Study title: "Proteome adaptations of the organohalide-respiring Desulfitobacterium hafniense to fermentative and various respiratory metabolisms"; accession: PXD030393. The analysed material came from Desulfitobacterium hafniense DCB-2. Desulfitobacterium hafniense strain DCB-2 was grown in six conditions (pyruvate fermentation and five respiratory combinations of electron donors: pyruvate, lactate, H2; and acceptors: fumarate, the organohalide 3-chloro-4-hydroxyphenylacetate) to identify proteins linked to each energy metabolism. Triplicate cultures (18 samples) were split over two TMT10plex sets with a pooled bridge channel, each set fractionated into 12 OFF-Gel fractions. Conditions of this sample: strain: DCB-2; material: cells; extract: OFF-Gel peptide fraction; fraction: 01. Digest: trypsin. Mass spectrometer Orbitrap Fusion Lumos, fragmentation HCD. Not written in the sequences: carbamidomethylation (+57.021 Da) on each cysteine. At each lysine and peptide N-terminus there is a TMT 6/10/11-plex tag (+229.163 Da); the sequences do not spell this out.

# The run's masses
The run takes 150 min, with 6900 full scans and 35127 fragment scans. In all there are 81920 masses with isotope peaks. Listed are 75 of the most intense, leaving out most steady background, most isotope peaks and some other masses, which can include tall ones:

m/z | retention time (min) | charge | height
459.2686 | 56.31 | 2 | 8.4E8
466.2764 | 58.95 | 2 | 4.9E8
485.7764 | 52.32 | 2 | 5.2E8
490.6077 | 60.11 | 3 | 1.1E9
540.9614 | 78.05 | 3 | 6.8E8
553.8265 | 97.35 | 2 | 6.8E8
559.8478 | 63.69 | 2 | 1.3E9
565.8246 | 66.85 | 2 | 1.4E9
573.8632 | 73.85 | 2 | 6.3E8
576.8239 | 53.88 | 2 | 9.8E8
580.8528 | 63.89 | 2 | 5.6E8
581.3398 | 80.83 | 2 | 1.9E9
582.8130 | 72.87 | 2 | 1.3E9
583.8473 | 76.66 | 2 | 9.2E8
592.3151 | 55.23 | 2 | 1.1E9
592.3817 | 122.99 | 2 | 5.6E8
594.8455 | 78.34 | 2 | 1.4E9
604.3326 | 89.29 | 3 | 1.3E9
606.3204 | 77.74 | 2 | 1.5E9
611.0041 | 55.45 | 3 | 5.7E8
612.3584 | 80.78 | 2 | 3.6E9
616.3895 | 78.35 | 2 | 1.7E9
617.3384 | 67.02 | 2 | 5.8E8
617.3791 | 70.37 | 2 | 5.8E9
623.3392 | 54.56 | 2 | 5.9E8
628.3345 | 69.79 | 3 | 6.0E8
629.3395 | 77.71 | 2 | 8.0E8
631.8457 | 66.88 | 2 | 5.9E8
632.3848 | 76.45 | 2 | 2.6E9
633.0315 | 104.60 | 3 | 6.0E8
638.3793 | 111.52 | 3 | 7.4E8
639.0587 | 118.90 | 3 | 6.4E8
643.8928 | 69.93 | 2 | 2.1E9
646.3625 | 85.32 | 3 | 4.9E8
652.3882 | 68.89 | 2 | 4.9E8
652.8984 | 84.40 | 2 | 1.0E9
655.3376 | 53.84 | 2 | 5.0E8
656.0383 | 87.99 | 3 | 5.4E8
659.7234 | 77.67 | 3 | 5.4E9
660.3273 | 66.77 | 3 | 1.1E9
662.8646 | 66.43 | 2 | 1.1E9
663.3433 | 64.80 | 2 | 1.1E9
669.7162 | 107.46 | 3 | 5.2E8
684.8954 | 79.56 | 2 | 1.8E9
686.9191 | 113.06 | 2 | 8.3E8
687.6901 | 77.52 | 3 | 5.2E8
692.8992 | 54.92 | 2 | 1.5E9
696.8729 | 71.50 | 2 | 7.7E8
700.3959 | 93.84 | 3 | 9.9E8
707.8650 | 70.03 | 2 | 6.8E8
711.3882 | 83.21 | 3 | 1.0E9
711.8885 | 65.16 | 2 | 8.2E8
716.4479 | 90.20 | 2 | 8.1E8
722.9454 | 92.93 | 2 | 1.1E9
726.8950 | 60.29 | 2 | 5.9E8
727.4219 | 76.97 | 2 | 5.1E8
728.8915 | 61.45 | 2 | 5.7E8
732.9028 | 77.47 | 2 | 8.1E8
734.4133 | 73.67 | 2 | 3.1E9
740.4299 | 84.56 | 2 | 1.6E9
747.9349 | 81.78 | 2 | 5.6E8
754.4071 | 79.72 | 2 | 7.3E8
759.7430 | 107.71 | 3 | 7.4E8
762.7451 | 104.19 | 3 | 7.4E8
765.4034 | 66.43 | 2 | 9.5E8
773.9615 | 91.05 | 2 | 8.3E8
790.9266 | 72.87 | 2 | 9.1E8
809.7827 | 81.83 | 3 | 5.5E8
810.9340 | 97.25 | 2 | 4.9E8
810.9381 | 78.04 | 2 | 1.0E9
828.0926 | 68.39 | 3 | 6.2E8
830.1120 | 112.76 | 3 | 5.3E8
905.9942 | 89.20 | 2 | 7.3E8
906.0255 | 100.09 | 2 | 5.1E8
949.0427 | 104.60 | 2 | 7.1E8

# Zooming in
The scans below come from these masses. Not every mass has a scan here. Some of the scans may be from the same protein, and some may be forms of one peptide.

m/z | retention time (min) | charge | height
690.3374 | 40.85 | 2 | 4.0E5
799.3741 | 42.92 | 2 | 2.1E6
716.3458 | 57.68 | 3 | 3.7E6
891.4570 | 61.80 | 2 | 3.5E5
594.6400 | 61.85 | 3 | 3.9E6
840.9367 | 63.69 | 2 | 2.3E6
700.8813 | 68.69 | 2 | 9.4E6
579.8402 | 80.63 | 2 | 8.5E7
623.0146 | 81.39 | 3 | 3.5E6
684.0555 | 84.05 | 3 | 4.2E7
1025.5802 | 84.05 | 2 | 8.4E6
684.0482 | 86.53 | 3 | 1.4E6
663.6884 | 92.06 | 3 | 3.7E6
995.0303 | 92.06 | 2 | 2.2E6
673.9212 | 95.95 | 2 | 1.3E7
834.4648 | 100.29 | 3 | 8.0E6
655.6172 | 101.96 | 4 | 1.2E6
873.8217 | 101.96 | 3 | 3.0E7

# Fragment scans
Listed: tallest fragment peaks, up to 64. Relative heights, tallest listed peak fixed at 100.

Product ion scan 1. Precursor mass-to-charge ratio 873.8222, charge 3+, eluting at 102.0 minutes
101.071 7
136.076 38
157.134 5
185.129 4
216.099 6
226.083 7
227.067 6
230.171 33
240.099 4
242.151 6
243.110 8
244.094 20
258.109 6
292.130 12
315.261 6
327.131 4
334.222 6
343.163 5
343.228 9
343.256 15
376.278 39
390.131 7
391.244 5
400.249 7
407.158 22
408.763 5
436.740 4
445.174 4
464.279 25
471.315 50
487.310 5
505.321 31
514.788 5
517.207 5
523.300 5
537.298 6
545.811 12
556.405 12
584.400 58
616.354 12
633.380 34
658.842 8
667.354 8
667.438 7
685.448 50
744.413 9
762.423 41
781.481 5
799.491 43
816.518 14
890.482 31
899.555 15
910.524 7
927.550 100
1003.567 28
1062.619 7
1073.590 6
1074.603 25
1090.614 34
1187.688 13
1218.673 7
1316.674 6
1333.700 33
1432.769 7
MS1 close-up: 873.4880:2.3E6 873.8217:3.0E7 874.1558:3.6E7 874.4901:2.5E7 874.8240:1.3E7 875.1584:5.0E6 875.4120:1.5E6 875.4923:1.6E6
Annotated peaks: imm Q (101.071), imm Y (136.076), internal LA-CO (157.134), internal LA (185.129), internal TN (216.099), whole tag (230.171), internal QE-H2O (240.099), internal QI (242.151), internal NQ (243.110), internal QD (244.094), internal QE (258.109), internal QY (292.130), a(1) (315.261), internal QDV (343.163), b(1) (343.256), y(1) (376.278), internal YQD (407.158), y(5)-H2O^2+ (436.740), b(2) (471.315), y(2)-H2O (487.310), y(2) (505.321), a(3) (556.405), b(3) (584.400), y(3)-NH3 (616.354), y(3) (633.380), b(4)-H2O (667.438), b(4) (685.448), y(4)-H2O (744.413), y(4) (762.423), b(5)-H2O (781.481), b(5) (799.491), y(5) (890.482), a(6) (899.555), b(6)-NH3 (910.524), b(6) (927.550), y(6) (1003.567), a(7) (1062.619), b(7)-NH3 (1073.590), y(7) (1074.603), b(7) (1090.614), y(8) (1187.688), b(8) (1218.673), b(9)-NH3 (1316.674), b(9) (1333.700), b(10) (1432.769)
Sequence: IQITNQYQDVLALQEQEK - secure
Source protein: Outer membrane efflux protein (Dhaf_4479, B8FWI2)

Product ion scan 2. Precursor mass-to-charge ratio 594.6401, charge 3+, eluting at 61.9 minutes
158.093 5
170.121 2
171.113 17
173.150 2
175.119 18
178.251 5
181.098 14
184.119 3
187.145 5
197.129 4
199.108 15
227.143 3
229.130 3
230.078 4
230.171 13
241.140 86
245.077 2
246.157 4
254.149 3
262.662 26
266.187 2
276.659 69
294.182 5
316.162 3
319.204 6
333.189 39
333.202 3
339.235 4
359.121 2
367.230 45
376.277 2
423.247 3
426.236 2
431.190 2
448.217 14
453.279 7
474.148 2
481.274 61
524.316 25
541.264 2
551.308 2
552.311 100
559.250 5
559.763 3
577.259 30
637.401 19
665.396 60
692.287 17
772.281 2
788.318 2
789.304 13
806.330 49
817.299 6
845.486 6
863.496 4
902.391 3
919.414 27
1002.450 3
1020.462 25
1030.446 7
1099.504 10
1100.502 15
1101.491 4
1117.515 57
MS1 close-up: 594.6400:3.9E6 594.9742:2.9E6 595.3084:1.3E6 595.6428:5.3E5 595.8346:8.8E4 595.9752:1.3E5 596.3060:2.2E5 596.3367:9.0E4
Annotated peaks: y(1)-NH3 (158.093), internal PT-CO (171.113), y(1) (175.119), internal PT-H2O (181.098), b(1)^2+ (184.119), internal PT (199.108), y(2)-NH3 (229.130), internal ND (230.078), whole tag (230.171), b(2)^2+ (241.140), internal DE (245.077), y(2) (246.157), b(3)^2+ (276.659), y(3)-NH3 (316.162), y(3) (333.189), b(4)^2+ (333.202), a(1) (339.235), internal NDE (359.121), b(1) (367.230), b(6)-H2O^2+ (423.247), internal PTIN (426.236), y(4)-NH3 (431.190), y(4) (448.217), a(2) (453.279), internal NDED (474.148), b(2) (481.274), a(3) (524.316), internal PTIND (541.264), b(3) (552.311), y(5) (577.259), a(4) (637.401), b(4) (665.396), y(6) (692.287), y(7)-H2O (788.318), y(7)-NH3 (789.304), y(7) (806.330), b(6)-H2O (845.486), b(6) (863.496), y(8)-NH3 (902.391), y(8) (919.414), y(9)-H2O (1002.450), y(9) (1020.462), y(10)-H2O (1099.504), y(10) (1117.515)
Sequence: HNALPTINDEDSAR - secure
Source protein: Outer membrane efflux protein (Dhaf_4479, B8FWI2)

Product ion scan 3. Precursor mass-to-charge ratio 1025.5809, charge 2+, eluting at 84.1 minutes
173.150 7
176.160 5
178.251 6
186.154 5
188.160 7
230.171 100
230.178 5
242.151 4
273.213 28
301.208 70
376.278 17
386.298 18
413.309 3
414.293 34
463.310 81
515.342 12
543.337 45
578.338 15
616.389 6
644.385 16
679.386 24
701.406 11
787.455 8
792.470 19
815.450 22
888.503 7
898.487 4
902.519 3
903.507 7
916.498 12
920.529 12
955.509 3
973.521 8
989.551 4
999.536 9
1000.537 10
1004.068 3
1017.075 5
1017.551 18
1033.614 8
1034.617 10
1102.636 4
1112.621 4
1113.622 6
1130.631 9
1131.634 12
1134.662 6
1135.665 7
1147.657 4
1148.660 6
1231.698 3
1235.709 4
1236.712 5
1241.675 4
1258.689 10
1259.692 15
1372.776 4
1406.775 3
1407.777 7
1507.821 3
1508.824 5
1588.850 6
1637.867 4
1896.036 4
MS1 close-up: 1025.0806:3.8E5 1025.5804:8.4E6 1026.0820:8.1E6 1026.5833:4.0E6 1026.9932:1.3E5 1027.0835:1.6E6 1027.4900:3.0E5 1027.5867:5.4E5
Annotated peaks: whole tag (230.171), internal LQ (242.151), a(1) (273.213), b(1) (301.208), y(1) (376.278), a(2) (386.298), b(2) (414.293), y(2) (463.310), a(3) (515.342), b(3) (543.337), y(3) (578.338), a(4) (616.389), b(4) (644.385), y(4) (679.386), b(5) (701.406), a(6) (787.455), y(5) (792.470), b(6) (815.450), a(7) (888.503), b(7)-H2O (898.487), y(6)-H2O (902.519), y(6)-NH3 (903.507), b(7) (916.498), y(6) (920.529), a(8) (989.551), b(8)-H2O (999.536), b(8)-H2O iso1 (1000.537), parent-NH3^2+ (1017.075), b(8) (1017.551), y(7) (1033.614), y(7) iso1 (1034.617), a(9) (1102.636), b(9)-H2O (1112.621), b(9) (1130.631), b(9) iso1 (1131.634), y(8) (1134.662), y(8) iso1 (1135.665), y(9) (1235.709), y(9) iso1 (1236.712), b(10) (1258.689), b(10) iso1 (1259.692), y(11) (1406.775), y(12) (1507.821)
Sequence: AIETGNTTLQLTDSK - secure
Source protein: Outer membrane efflux protein (Dhaf_4479, B8FWI2)

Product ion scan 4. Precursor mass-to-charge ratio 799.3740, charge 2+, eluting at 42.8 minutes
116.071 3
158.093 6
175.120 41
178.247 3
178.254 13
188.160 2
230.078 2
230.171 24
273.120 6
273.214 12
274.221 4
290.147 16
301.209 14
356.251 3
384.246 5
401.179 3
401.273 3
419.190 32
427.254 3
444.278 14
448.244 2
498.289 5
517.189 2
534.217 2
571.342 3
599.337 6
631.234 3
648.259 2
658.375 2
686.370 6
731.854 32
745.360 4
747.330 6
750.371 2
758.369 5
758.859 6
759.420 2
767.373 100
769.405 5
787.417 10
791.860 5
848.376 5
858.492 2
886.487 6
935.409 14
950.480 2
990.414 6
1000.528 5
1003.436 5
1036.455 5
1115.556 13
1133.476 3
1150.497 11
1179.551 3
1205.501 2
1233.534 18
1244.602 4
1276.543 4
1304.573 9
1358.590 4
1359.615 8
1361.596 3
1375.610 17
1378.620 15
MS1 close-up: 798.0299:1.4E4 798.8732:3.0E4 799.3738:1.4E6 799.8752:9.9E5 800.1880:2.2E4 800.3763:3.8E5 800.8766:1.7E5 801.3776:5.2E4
Annotated peaks: y(1)-NH3 (158.093), y(1) (175.120), whole tag (230.171), y(2)-NH3 (273.120), a(1) (273.214), y(2) (290.147), b(1) (301.209), b(2)-CH4SO (384.246), y(3)-H2O (401.179), y(3) (419.190), b(2) (448.244), b(3)-CH4SO (498.289), y(4)-NH3 (517.189), y(4) (534.217), b(4)-CH4SO (599.337), y(5)-NH3 (631.234), y(5) (648.259), b(5)-CH4SO (686.370), y(6) (747.330), b(5) (750.371), parent-CH4SO^2+ (767.373), b(6)-CH4SO (787.417), y(7) (848.376), b(7)-CH4SO (886.487), y(8) (935.409), b(7) (950.480), b(8)-CH4SO (1000.528), y(9) (1036.455), b(9)-CH4SO (1115.556), y(10)-NH3 (1133.476), y(10) (1150.497), b(9) (1179.551), y(11)-CH4SO (1233.534), b(10)-CH4SO (1244.602)
Sequence: AM(ox)NTSTVNDEDR - secure
Source protein: Flagellar hook-associated protein 3 (Dhaf_4194, B8FTV9)

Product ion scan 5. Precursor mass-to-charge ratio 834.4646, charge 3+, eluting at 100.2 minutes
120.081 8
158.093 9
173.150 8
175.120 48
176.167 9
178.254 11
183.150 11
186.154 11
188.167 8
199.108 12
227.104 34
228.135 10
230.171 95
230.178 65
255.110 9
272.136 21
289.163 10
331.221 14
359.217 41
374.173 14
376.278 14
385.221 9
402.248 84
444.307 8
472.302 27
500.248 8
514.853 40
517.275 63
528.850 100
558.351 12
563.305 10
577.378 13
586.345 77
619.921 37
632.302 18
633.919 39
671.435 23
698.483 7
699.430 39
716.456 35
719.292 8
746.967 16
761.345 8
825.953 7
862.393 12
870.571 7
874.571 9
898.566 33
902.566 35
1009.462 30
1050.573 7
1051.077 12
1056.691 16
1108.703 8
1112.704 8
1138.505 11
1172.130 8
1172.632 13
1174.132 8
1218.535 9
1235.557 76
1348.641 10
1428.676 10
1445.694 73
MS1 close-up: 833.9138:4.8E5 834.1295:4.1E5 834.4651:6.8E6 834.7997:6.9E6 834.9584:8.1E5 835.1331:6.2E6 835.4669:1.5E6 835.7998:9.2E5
Annotated peaks: imm F (120.081), y(1)-NH3 (158.093), y(1) (175.120), internal PE-CO (199.108), internal PE (227.104), internal LN (228.135), whole tag (230.171), y(2)-NH3 (272.136), y(2) (289.163), a(1) (331.221), b(1) (359.217), internal PEF (374.173), y(3)-NH3 (385.221), y(3) (402.248), a(2) (444.307), b(2) (472.302), y(4)-NH3 (500.248), y(4) (517.275), b(5)^2+ (528.850), a(3) (558.351), b(6)^2+ (577.378), b(3) (586.345), y(5) (632.302), b(7)^2+ (633.919), a(4) (671.435), internal LNLK (698.483), b(4) (699.430), internal PEFTED (719.292), b(9)^2+ (746.967), y(6) (761.345), y(7) (862.393), y(8) (1009.462), b(14)^2+ (1050.573), b(14)^2+ iso1 (1051.077), b(5) (1056.691), y(9) (1138.505), y(10)-NH3 (1218.535), y(10) (1235.557), y(11) (1348.641), y(12)-NH3 (1428.676), y(12) (1445.694)
Sequence: ELNLKPLPEFTEDDLNR - secure
Source protein: Trigger factor domain protein (Dhaf_0732, B8FW10)

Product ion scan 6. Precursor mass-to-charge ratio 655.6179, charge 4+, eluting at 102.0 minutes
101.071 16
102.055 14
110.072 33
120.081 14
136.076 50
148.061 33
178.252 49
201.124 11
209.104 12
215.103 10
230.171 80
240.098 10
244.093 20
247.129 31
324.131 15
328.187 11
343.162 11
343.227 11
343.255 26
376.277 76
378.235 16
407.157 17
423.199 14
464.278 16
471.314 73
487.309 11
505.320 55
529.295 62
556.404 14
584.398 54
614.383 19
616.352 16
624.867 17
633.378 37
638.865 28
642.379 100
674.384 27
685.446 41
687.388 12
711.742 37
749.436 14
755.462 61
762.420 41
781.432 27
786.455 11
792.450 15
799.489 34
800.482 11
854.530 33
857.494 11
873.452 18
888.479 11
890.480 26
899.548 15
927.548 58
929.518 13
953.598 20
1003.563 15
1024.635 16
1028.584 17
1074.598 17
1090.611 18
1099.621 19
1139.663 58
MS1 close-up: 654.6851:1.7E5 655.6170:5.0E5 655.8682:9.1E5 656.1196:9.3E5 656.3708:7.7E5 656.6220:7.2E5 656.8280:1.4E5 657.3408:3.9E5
Same neutral mass as scan 1, at another charge and at about the same time. Shared peaks include that scan's b(7), y(1), y(2), y(3), y(4), y(5), y(6) and y(7).
Annotated peaks: imm Q (101.071), imm E (102.055), imm Y (136.076), internal DV (215.103), whole tag (230.171), internal QD (244.093), internal DVL (328.187), internal QDV (343.162), b(1) (343.255), y(1) (376.277), internal YQD (407.157), b(2) (471.314), y(2)-H2O (487.309), y(2) (505.320), y(7)-NH3^2+ (529.295), a(3) (556.404), b(3) (584.398), y(3)-NH3 (616.352), y(3) (633.378), b(4) (685.446), y(4) (762.420), b(5) (799.489), y(5)-NH3 (873.452), y(5) (890.480), a(6) (899.548), b(6) (927.548), y(6) (1003.563), y(7) (1074.598), b(7) (1090.611)
Sequence: IQITNQYQDVLALQEQEK - secure
Source protein: Outer membrane efflux protein (Dhaf_4479, B8FWI2)

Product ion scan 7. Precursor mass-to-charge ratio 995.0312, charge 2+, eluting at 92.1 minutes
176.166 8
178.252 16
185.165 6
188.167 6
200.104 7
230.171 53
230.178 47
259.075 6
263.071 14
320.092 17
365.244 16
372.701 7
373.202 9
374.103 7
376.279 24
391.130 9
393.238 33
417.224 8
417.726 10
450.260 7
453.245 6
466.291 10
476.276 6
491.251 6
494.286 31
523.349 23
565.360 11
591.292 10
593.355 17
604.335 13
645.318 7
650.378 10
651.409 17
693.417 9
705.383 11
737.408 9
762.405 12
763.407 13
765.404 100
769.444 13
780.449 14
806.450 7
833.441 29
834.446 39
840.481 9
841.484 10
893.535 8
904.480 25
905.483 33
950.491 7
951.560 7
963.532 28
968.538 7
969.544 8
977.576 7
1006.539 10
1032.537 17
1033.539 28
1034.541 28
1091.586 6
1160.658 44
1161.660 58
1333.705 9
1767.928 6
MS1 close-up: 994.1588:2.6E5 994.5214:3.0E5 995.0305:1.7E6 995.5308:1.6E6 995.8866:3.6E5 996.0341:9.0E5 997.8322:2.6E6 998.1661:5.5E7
Annotated peaks: whole tag (230.171), a(1) (365.244), y(1) (376.279), b(1) (393.238), a(2) (466.291), b(2)-H2O (476.276), b(2) (494.286), y(2) (523.349), a(3) (565.360), b(3) (593.355), b(4) (650.378), y(3) (651.409), a(5) (737.408), b(5) (765.404), y(4) (780.449), y(5) (893.535), y(8)-CH4SO (1160.658), y(8)-CH4SO iso1 (1161.660)
Sequence: YTVGDPSM(ox)LEQFK - secure
Source protein: Trigger factor domain protein (Dhaf_0732, B8FW10)

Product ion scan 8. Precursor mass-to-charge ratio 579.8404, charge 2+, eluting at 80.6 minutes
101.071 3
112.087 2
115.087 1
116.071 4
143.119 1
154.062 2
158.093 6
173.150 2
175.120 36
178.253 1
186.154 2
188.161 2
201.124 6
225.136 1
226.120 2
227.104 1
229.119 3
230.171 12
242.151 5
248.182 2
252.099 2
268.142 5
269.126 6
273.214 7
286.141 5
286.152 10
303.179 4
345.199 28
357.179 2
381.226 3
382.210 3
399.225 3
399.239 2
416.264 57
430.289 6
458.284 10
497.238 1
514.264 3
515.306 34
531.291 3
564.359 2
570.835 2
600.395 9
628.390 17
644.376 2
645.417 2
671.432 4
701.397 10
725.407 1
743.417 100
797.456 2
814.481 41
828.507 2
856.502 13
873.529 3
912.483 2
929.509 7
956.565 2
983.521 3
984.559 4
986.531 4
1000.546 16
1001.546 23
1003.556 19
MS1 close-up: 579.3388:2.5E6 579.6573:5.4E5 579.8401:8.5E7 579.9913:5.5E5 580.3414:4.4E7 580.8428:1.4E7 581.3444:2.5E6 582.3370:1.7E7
Annotated peaks: imm Q (101.071), imm R-NH3 (112.087), y(1)-NH3 (158.093), y(1) (175.120), internal ID-CO (201.124), internal ID (229.119), whole tag (230.171), internal LQ (242.151), internal GID (286.141), y(2)-NH3 (286.152), y(2) (303.179), b(1) (345.199), internal DLQ (357.179), internal LGID (399.225), y(3)-NH3 (399.239), y(3) (416.264), a(2) (430.289), b(2) (458.284), y(4)-NH3 (514.264), b(3) (515.306), y(4) (531.291), parent-H2O^2+ (570.835), a(4) (600.395), b(4) (628.390), y(5) (644.376), y(6) (701.397), b(5)-H2O (725.407), b(5) (743.417), y(7)-NH3 (797.456), y(7) (814.481), a(6) (828.507), b(6) (856.502), a(7) (956.565), b(7) (984.559)
Sequence: DLGIDLQR - secure
Source protein: Outer membrane efflux protein (Dhaf_4479, B8FWI2)

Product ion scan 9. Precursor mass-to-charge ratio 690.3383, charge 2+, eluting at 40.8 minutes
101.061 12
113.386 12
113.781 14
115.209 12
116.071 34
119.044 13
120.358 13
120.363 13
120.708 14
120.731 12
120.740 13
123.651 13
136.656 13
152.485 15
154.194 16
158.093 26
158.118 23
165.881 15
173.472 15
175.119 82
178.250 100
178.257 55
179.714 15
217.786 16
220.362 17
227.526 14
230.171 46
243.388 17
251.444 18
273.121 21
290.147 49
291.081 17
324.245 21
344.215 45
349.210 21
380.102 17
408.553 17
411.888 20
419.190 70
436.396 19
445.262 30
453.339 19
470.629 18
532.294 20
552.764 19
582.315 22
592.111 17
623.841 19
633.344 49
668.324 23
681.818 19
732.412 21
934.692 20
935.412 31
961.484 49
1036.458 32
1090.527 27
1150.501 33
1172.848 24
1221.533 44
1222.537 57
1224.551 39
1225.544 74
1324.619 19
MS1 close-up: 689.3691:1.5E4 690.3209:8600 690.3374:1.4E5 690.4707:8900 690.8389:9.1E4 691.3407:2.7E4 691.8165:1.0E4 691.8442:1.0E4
Compared with scan 4, this peptide measures about 218.07 Da lighter. Recurring here: scan 4's y(1), y(2), y(3), y(8) and y(9). Shifted by that mass: scan 4's b(5) to 532.294 (b(3) here), b(7) to 732.412 (b(5) here), b(9) to 961.484 (b(7) here).
Annotated peaks: y(1)-NH3 (158.093), y(1) (175.119), whole tag (230.171), y(2)-NH3 (273.121), y(2) (290.147), b(1) (344.215), y(3) (419.190), b(2) (445.262), b(3) (532.294), b(4) (633.344), parent-NH3^2+ (681.818), b(5) (732.412), y(8) (935.412), b(7) (961.484), y(9) (1036.458), b(8) (1090.527)
Sequence: NTSTVNDEDR - secure
Source protein: Flagellar hook-associated protein 3 (Dhaf_4194, B8FTV9)

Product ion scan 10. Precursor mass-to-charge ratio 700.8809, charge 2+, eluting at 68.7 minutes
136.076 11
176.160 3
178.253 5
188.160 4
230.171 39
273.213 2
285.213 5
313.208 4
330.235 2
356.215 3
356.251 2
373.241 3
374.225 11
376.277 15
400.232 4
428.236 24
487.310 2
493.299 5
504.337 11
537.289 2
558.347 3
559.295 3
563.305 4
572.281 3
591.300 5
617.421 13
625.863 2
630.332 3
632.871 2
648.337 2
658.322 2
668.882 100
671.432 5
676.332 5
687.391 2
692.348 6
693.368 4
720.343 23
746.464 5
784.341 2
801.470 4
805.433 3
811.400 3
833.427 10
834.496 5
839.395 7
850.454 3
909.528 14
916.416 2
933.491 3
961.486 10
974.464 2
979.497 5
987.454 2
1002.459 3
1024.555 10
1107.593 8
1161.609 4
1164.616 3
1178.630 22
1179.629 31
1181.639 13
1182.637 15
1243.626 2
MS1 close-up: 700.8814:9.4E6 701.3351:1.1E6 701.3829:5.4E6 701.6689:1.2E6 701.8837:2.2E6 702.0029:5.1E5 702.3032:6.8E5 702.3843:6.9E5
Annotated peaks: imm Y (136.076), whole tag (230.171), y(1) (376.277), b(2)-CH4SO (428.236), y(2)-NH3 (487.310), y(2) (504.337), b(3)-CH4SO (591.300), y(3) (617.421), parent-CH4SO^2+ (668.882), b(4)-CH4SO (720.343), y(4) (746.464), b(4) (784.341), b(5)-CH4SO (833.427), y(5) (909.528), b(6)-CH4SO (961.486), y(6) (1024.555)
Sequence: M(ox)DYELQK - secure
Source protein: Amino acid permease-associated region (Dhaf_2592, B8FVB0)

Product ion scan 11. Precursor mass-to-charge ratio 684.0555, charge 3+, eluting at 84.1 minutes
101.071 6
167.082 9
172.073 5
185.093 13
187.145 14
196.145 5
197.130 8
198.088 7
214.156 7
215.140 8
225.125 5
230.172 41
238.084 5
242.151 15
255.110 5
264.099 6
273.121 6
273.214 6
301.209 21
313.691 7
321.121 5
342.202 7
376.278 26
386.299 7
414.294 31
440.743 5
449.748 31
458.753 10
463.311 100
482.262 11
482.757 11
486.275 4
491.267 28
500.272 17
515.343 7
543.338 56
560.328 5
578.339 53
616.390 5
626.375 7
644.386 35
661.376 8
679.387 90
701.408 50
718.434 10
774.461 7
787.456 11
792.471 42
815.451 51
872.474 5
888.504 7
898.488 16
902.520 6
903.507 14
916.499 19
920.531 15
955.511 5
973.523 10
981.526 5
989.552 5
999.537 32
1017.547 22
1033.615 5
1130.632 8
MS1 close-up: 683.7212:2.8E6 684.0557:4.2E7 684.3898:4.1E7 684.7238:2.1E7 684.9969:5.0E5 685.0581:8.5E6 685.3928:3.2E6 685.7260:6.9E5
Same neutral mass as scan 3, at another charge and at about the same time. The peaks in common include that scan's b(9), y(1), y(2), y(3), y(4), y(5), y(6) and y(7).
Annotated peaks: imm Q (101.071), internal GN (172.073), internal TL-CO (187.145), internal TL-H2O (197.130), internal LQ-CO (214.156), internal TL (215.140), whole tag (230.172), internal LQ (242.151), internal TGN-H2O (255.110), internal TGN (273.121), a(1) (273.214), b(1) (301.209), y(1) (376.278), a(2) (386.299), b(2) (414.294), y(2) (463.311), a(3) (515.343), b(3) (543.338), y(3)-H2O (560.328), y(3) (578.339), a(4) (616.390), b(4)-H2O (626.375), b(4) (644.386), y(4)-H2O (661.376), y(4) (679.387), b(5) (701.408), y(5)-H2O (774.461), a(6) (787.456), y(5) (792.471), b(6) (815.451), a(7) (888.504), b(7)-H2O (898.488), y(6)-H2O (902.520), y(6)-NH3 (903.507), b(7) (916.499), y(6) (920.531), a(8) (989.552), b(8)-H2O (999.537), b(8) (1017.547), y(7) (1033.615), b(9) (1130.632)
Sequence: AIETGNTTLQLTDSK - secure
Source protein: Outer membrane efflux protein (Dhaf_4479, B8FWI2)

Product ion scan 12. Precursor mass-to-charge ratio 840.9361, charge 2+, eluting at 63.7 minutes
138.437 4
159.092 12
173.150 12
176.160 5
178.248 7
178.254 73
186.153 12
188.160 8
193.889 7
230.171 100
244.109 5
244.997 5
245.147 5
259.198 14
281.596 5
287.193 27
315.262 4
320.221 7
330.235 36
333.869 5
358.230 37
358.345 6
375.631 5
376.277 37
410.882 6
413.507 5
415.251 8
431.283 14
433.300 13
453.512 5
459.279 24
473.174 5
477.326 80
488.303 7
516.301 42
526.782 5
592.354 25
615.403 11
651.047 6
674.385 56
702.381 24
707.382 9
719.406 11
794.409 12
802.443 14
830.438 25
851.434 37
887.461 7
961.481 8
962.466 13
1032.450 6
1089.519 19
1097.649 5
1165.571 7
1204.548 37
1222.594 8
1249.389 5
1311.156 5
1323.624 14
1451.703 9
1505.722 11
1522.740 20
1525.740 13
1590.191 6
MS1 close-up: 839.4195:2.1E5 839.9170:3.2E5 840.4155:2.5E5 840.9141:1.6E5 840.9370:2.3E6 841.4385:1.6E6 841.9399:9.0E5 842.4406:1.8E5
Annotated peaks: imm W (159.092), whole tag (230.171), internal GW (244.109), a(1) (259.198), b(1) (287.193), a(2) (330.235), b(2) (358.230), y(1) (376.277), a(3) (431.283), b(3) (459.279), y(2) (477.326), a(4) (488.303), b(4) (516.301), y(3) (592.354), a(5) (674.385), b(5) (702.381), y(4) (707.382), y(5) (794.409), a(6) (802.443), b(6) (830.438), y(6) (851.434), b(7) (887.461), y(7)-H2O (961.481), y(7)-NH3 (962.466), b(9) (1089.519), y(8) (1165.571), b(10) (1204.548), y(9) (1222.594)
Sequence: GATGWQGSDDTK - secure
Source protein: Flagellar hook-associated protein 3 (Dhaf_4194, B8FTV9)

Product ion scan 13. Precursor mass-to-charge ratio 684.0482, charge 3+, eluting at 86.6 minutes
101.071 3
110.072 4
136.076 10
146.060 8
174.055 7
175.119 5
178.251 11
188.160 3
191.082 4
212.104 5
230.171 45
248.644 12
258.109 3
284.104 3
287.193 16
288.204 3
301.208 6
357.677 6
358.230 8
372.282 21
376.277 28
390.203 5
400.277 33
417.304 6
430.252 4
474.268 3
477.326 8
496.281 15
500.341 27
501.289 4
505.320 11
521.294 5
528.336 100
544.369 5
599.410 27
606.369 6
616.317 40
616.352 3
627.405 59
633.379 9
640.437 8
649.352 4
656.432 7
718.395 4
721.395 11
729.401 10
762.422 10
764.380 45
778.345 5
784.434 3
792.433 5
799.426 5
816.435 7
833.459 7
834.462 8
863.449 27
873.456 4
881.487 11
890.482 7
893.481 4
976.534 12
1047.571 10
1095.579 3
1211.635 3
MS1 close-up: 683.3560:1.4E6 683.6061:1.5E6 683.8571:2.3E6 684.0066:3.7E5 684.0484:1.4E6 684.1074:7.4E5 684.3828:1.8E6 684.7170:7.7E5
Relative to scan 6, the neutral mass is about 569.32 Da lighter. Shared peaks include that scan's y(1), y(2), y(3), y(4) and y(5). Shifted by that mass: scan 6's b(6) to 358.230 (b(1) here), b(7) to 521.294 (b(2) here).
Annotated peaks: imm Q (101.071), imm Y (136.076), whole tag (230.171), b(1) (358.230), y(1) (376.277), y(2) (505.320), b(2) (521.294), y(3)-NH3 (616.352), y(3) (633.379), b(3) (649.352), y(4) (762.422), b(4) (764.380), b(5) (863.449), y(5)-NH3 (873.456), y(5) (890.482), b(6) (976.534), b(7) (1047.571)
Sequence: QYQDVLALQEQEK - secure
Source protein: Outer membrane efflux protein (Dhaf_4479, B8FWI2)

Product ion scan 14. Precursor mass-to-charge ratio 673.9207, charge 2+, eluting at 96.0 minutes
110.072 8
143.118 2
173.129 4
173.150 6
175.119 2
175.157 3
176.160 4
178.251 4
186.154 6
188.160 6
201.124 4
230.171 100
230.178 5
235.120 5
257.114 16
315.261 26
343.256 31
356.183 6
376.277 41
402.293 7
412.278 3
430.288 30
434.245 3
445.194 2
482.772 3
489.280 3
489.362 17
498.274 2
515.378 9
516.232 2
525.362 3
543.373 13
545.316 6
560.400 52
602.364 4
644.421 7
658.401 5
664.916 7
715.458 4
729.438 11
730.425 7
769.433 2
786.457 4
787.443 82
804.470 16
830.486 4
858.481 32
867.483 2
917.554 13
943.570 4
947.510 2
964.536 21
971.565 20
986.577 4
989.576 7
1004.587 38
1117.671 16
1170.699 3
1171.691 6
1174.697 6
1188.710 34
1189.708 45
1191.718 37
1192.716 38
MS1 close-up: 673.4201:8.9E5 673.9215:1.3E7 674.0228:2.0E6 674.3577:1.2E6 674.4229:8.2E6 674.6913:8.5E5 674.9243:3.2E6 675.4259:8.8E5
Annotated peaks: internal SL-CO (173.129), internal SL (201.124), whole tag (230.171), a(1) (315.261), b(1) (343.256), y(1) (376.277), a(2) (402.293), b(2)-H2O (412.278), b(2) (430.288), internal SLED (445.194), y(2) (489.362), a(3) (515.378), b(3)-H2O (525.362), b(3) (543.373), y(3) (560.400), y(4)-NH3 (658.401), parent-H2O^2+ (664.916), b(5)-H2O (769.433), y(5)-H2O (786.457), b(5) (787.443), y(5) (804.470), a(6) (830.486), b(6) (858.481), y(6) (917.554), a(7) (943.570), b(7) (971.565), y(7)-H2O (986.577), y(7) (1004.587)
Sequence: LSLEDALK - secure
Source protein: Outer membrane efflux protein (Dhaf_4479, B8FWI2)

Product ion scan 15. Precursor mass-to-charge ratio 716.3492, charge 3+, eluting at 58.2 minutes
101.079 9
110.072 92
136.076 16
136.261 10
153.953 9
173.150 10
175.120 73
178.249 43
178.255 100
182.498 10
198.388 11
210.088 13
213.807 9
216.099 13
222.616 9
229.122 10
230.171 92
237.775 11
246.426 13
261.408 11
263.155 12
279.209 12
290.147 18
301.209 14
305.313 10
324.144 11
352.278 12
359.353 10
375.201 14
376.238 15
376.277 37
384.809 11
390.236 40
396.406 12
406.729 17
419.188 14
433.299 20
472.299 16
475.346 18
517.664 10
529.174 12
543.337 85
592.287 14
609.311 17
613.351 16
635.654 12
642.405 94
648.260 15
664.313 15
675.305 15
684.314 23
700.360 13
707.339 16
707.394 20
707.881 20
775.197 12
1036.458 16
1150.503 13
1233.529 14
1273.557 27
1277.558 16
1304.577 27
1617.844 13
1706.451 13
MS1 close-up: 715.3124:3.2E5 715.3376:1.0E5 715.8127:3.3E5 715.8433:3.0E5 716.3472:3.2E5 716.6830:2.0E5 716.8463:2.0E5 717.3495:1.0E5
Against scan 4, the neutral mass is about 549.29 Da heavier. Recurring here: that scan's y(1), y(2), y(3), y(5), y(9) and y(10).
Annotated peaks: imm H (110.072), y(1) (175.120), whole tag (230.171), y(2) (290.147), b(5)^2+ (390.236), y(3) (419.188), b(2) (472.299), b(3) (543.337), b(4) (642.405), y(5) (648.260), y(9) (1036.458), y(10) (1150.503), y(12)-CH4SO (1304.577)
Sequence: ELAVHAM(ox)NTSTVNDEDR - secure
Source protein: Flagellar hook-associated protein 3 (Dhaf_4194, B8FTV9)

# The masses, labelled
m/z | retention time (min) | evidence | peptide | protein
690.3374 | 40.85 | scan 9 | NTSTVNDEDR | Flagellar hook-associated protein 3 (B8FTV9)
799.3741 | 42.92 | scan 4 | AM(ox)NTSTVNDEDR | Flagellar hook-associated protein 3 (B8FTV9)
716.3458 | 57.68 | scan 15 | ELAVHAM(ox)NTSTVNDEDR | Flagellar hook-associated protein 3 (B8FTV9)
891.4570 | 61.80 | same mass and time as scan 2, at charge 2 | HNALPTINDEDSAR | Outer membrane efflux protein (B8FWI2)
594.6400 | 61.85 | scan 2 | HNALPTINDEDSAR | Outer membrane efflux protein (B8FWI2)
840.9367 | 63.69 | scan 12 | GATGWQGSDDTK | Flagellar hook-associated protein 3 (B8FTV9)
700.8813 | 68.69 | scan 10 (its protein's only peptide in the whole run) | M(ox)DYELQK | Amino acid permease-associated region (B8FVB0) (rests on one peptide)
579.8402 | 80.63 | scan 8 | DLGIDLQR | Outer membrane efflux protein (B8FWI2)
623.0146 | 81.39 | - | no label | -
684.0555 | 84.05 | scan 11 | AIETGNTTLQLTDSK | Outer membrane efflux protein (B8FWI2)
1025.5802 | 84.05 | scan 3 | AIETGNTTLQLTDSK | Outer membrane efflux protein (B8FWI2)
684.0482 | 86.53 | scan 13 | QYQDVLALQEQEK | Outer membrane efflux protein (B8FWI2)
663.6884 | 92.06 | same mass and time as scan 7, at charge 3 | YTVGDPSM(ox)LEQFK | Trigger factor domain protein (B8FW10)
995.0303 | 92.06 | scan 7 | YTVGDPSM(ox)LEQFK | Trigger factor domain protein (B8FW10)
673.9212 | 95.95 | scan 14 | LSLEDALK | Outer membrane efflux protein (B8FWI2)
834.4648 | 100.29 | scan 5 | ELNLKPLPEFTEDDLNR | Trigger factor domain protein (B8FW10)
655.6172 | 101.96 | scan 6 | IQITNQYQDVLALQEQEK | Outer membrane efflux protein (B8FWI2)
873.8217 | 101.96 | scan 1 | IQITNQYQDVLALQEQEK | Outer membrane efflux protein (B8FWI2)

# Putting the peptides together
- Scans 1, 2, 3, 6, 8, 11, 13 and 14: 6 peptides of Outer membrane efflux protein (Dhaf_4479, B8FWI2). These scans cover residues 67-89, 104-117, 146-163 and 224-231 of its 395 residues.
- Scans 4, 9, 12 and 15: 4 peptides of Flagellar hook-associated protein 3 (Dhaf_4194, B8FTV9). These scans cover residues 92-108 and 148-159 of its 327 residues.
- Scans 5 and 7: 2 peptides of Trigger factor domain protein (Dhaf_0732, B8FW10). These scans cover residues 11-27 and 76-88 of its 311 residues.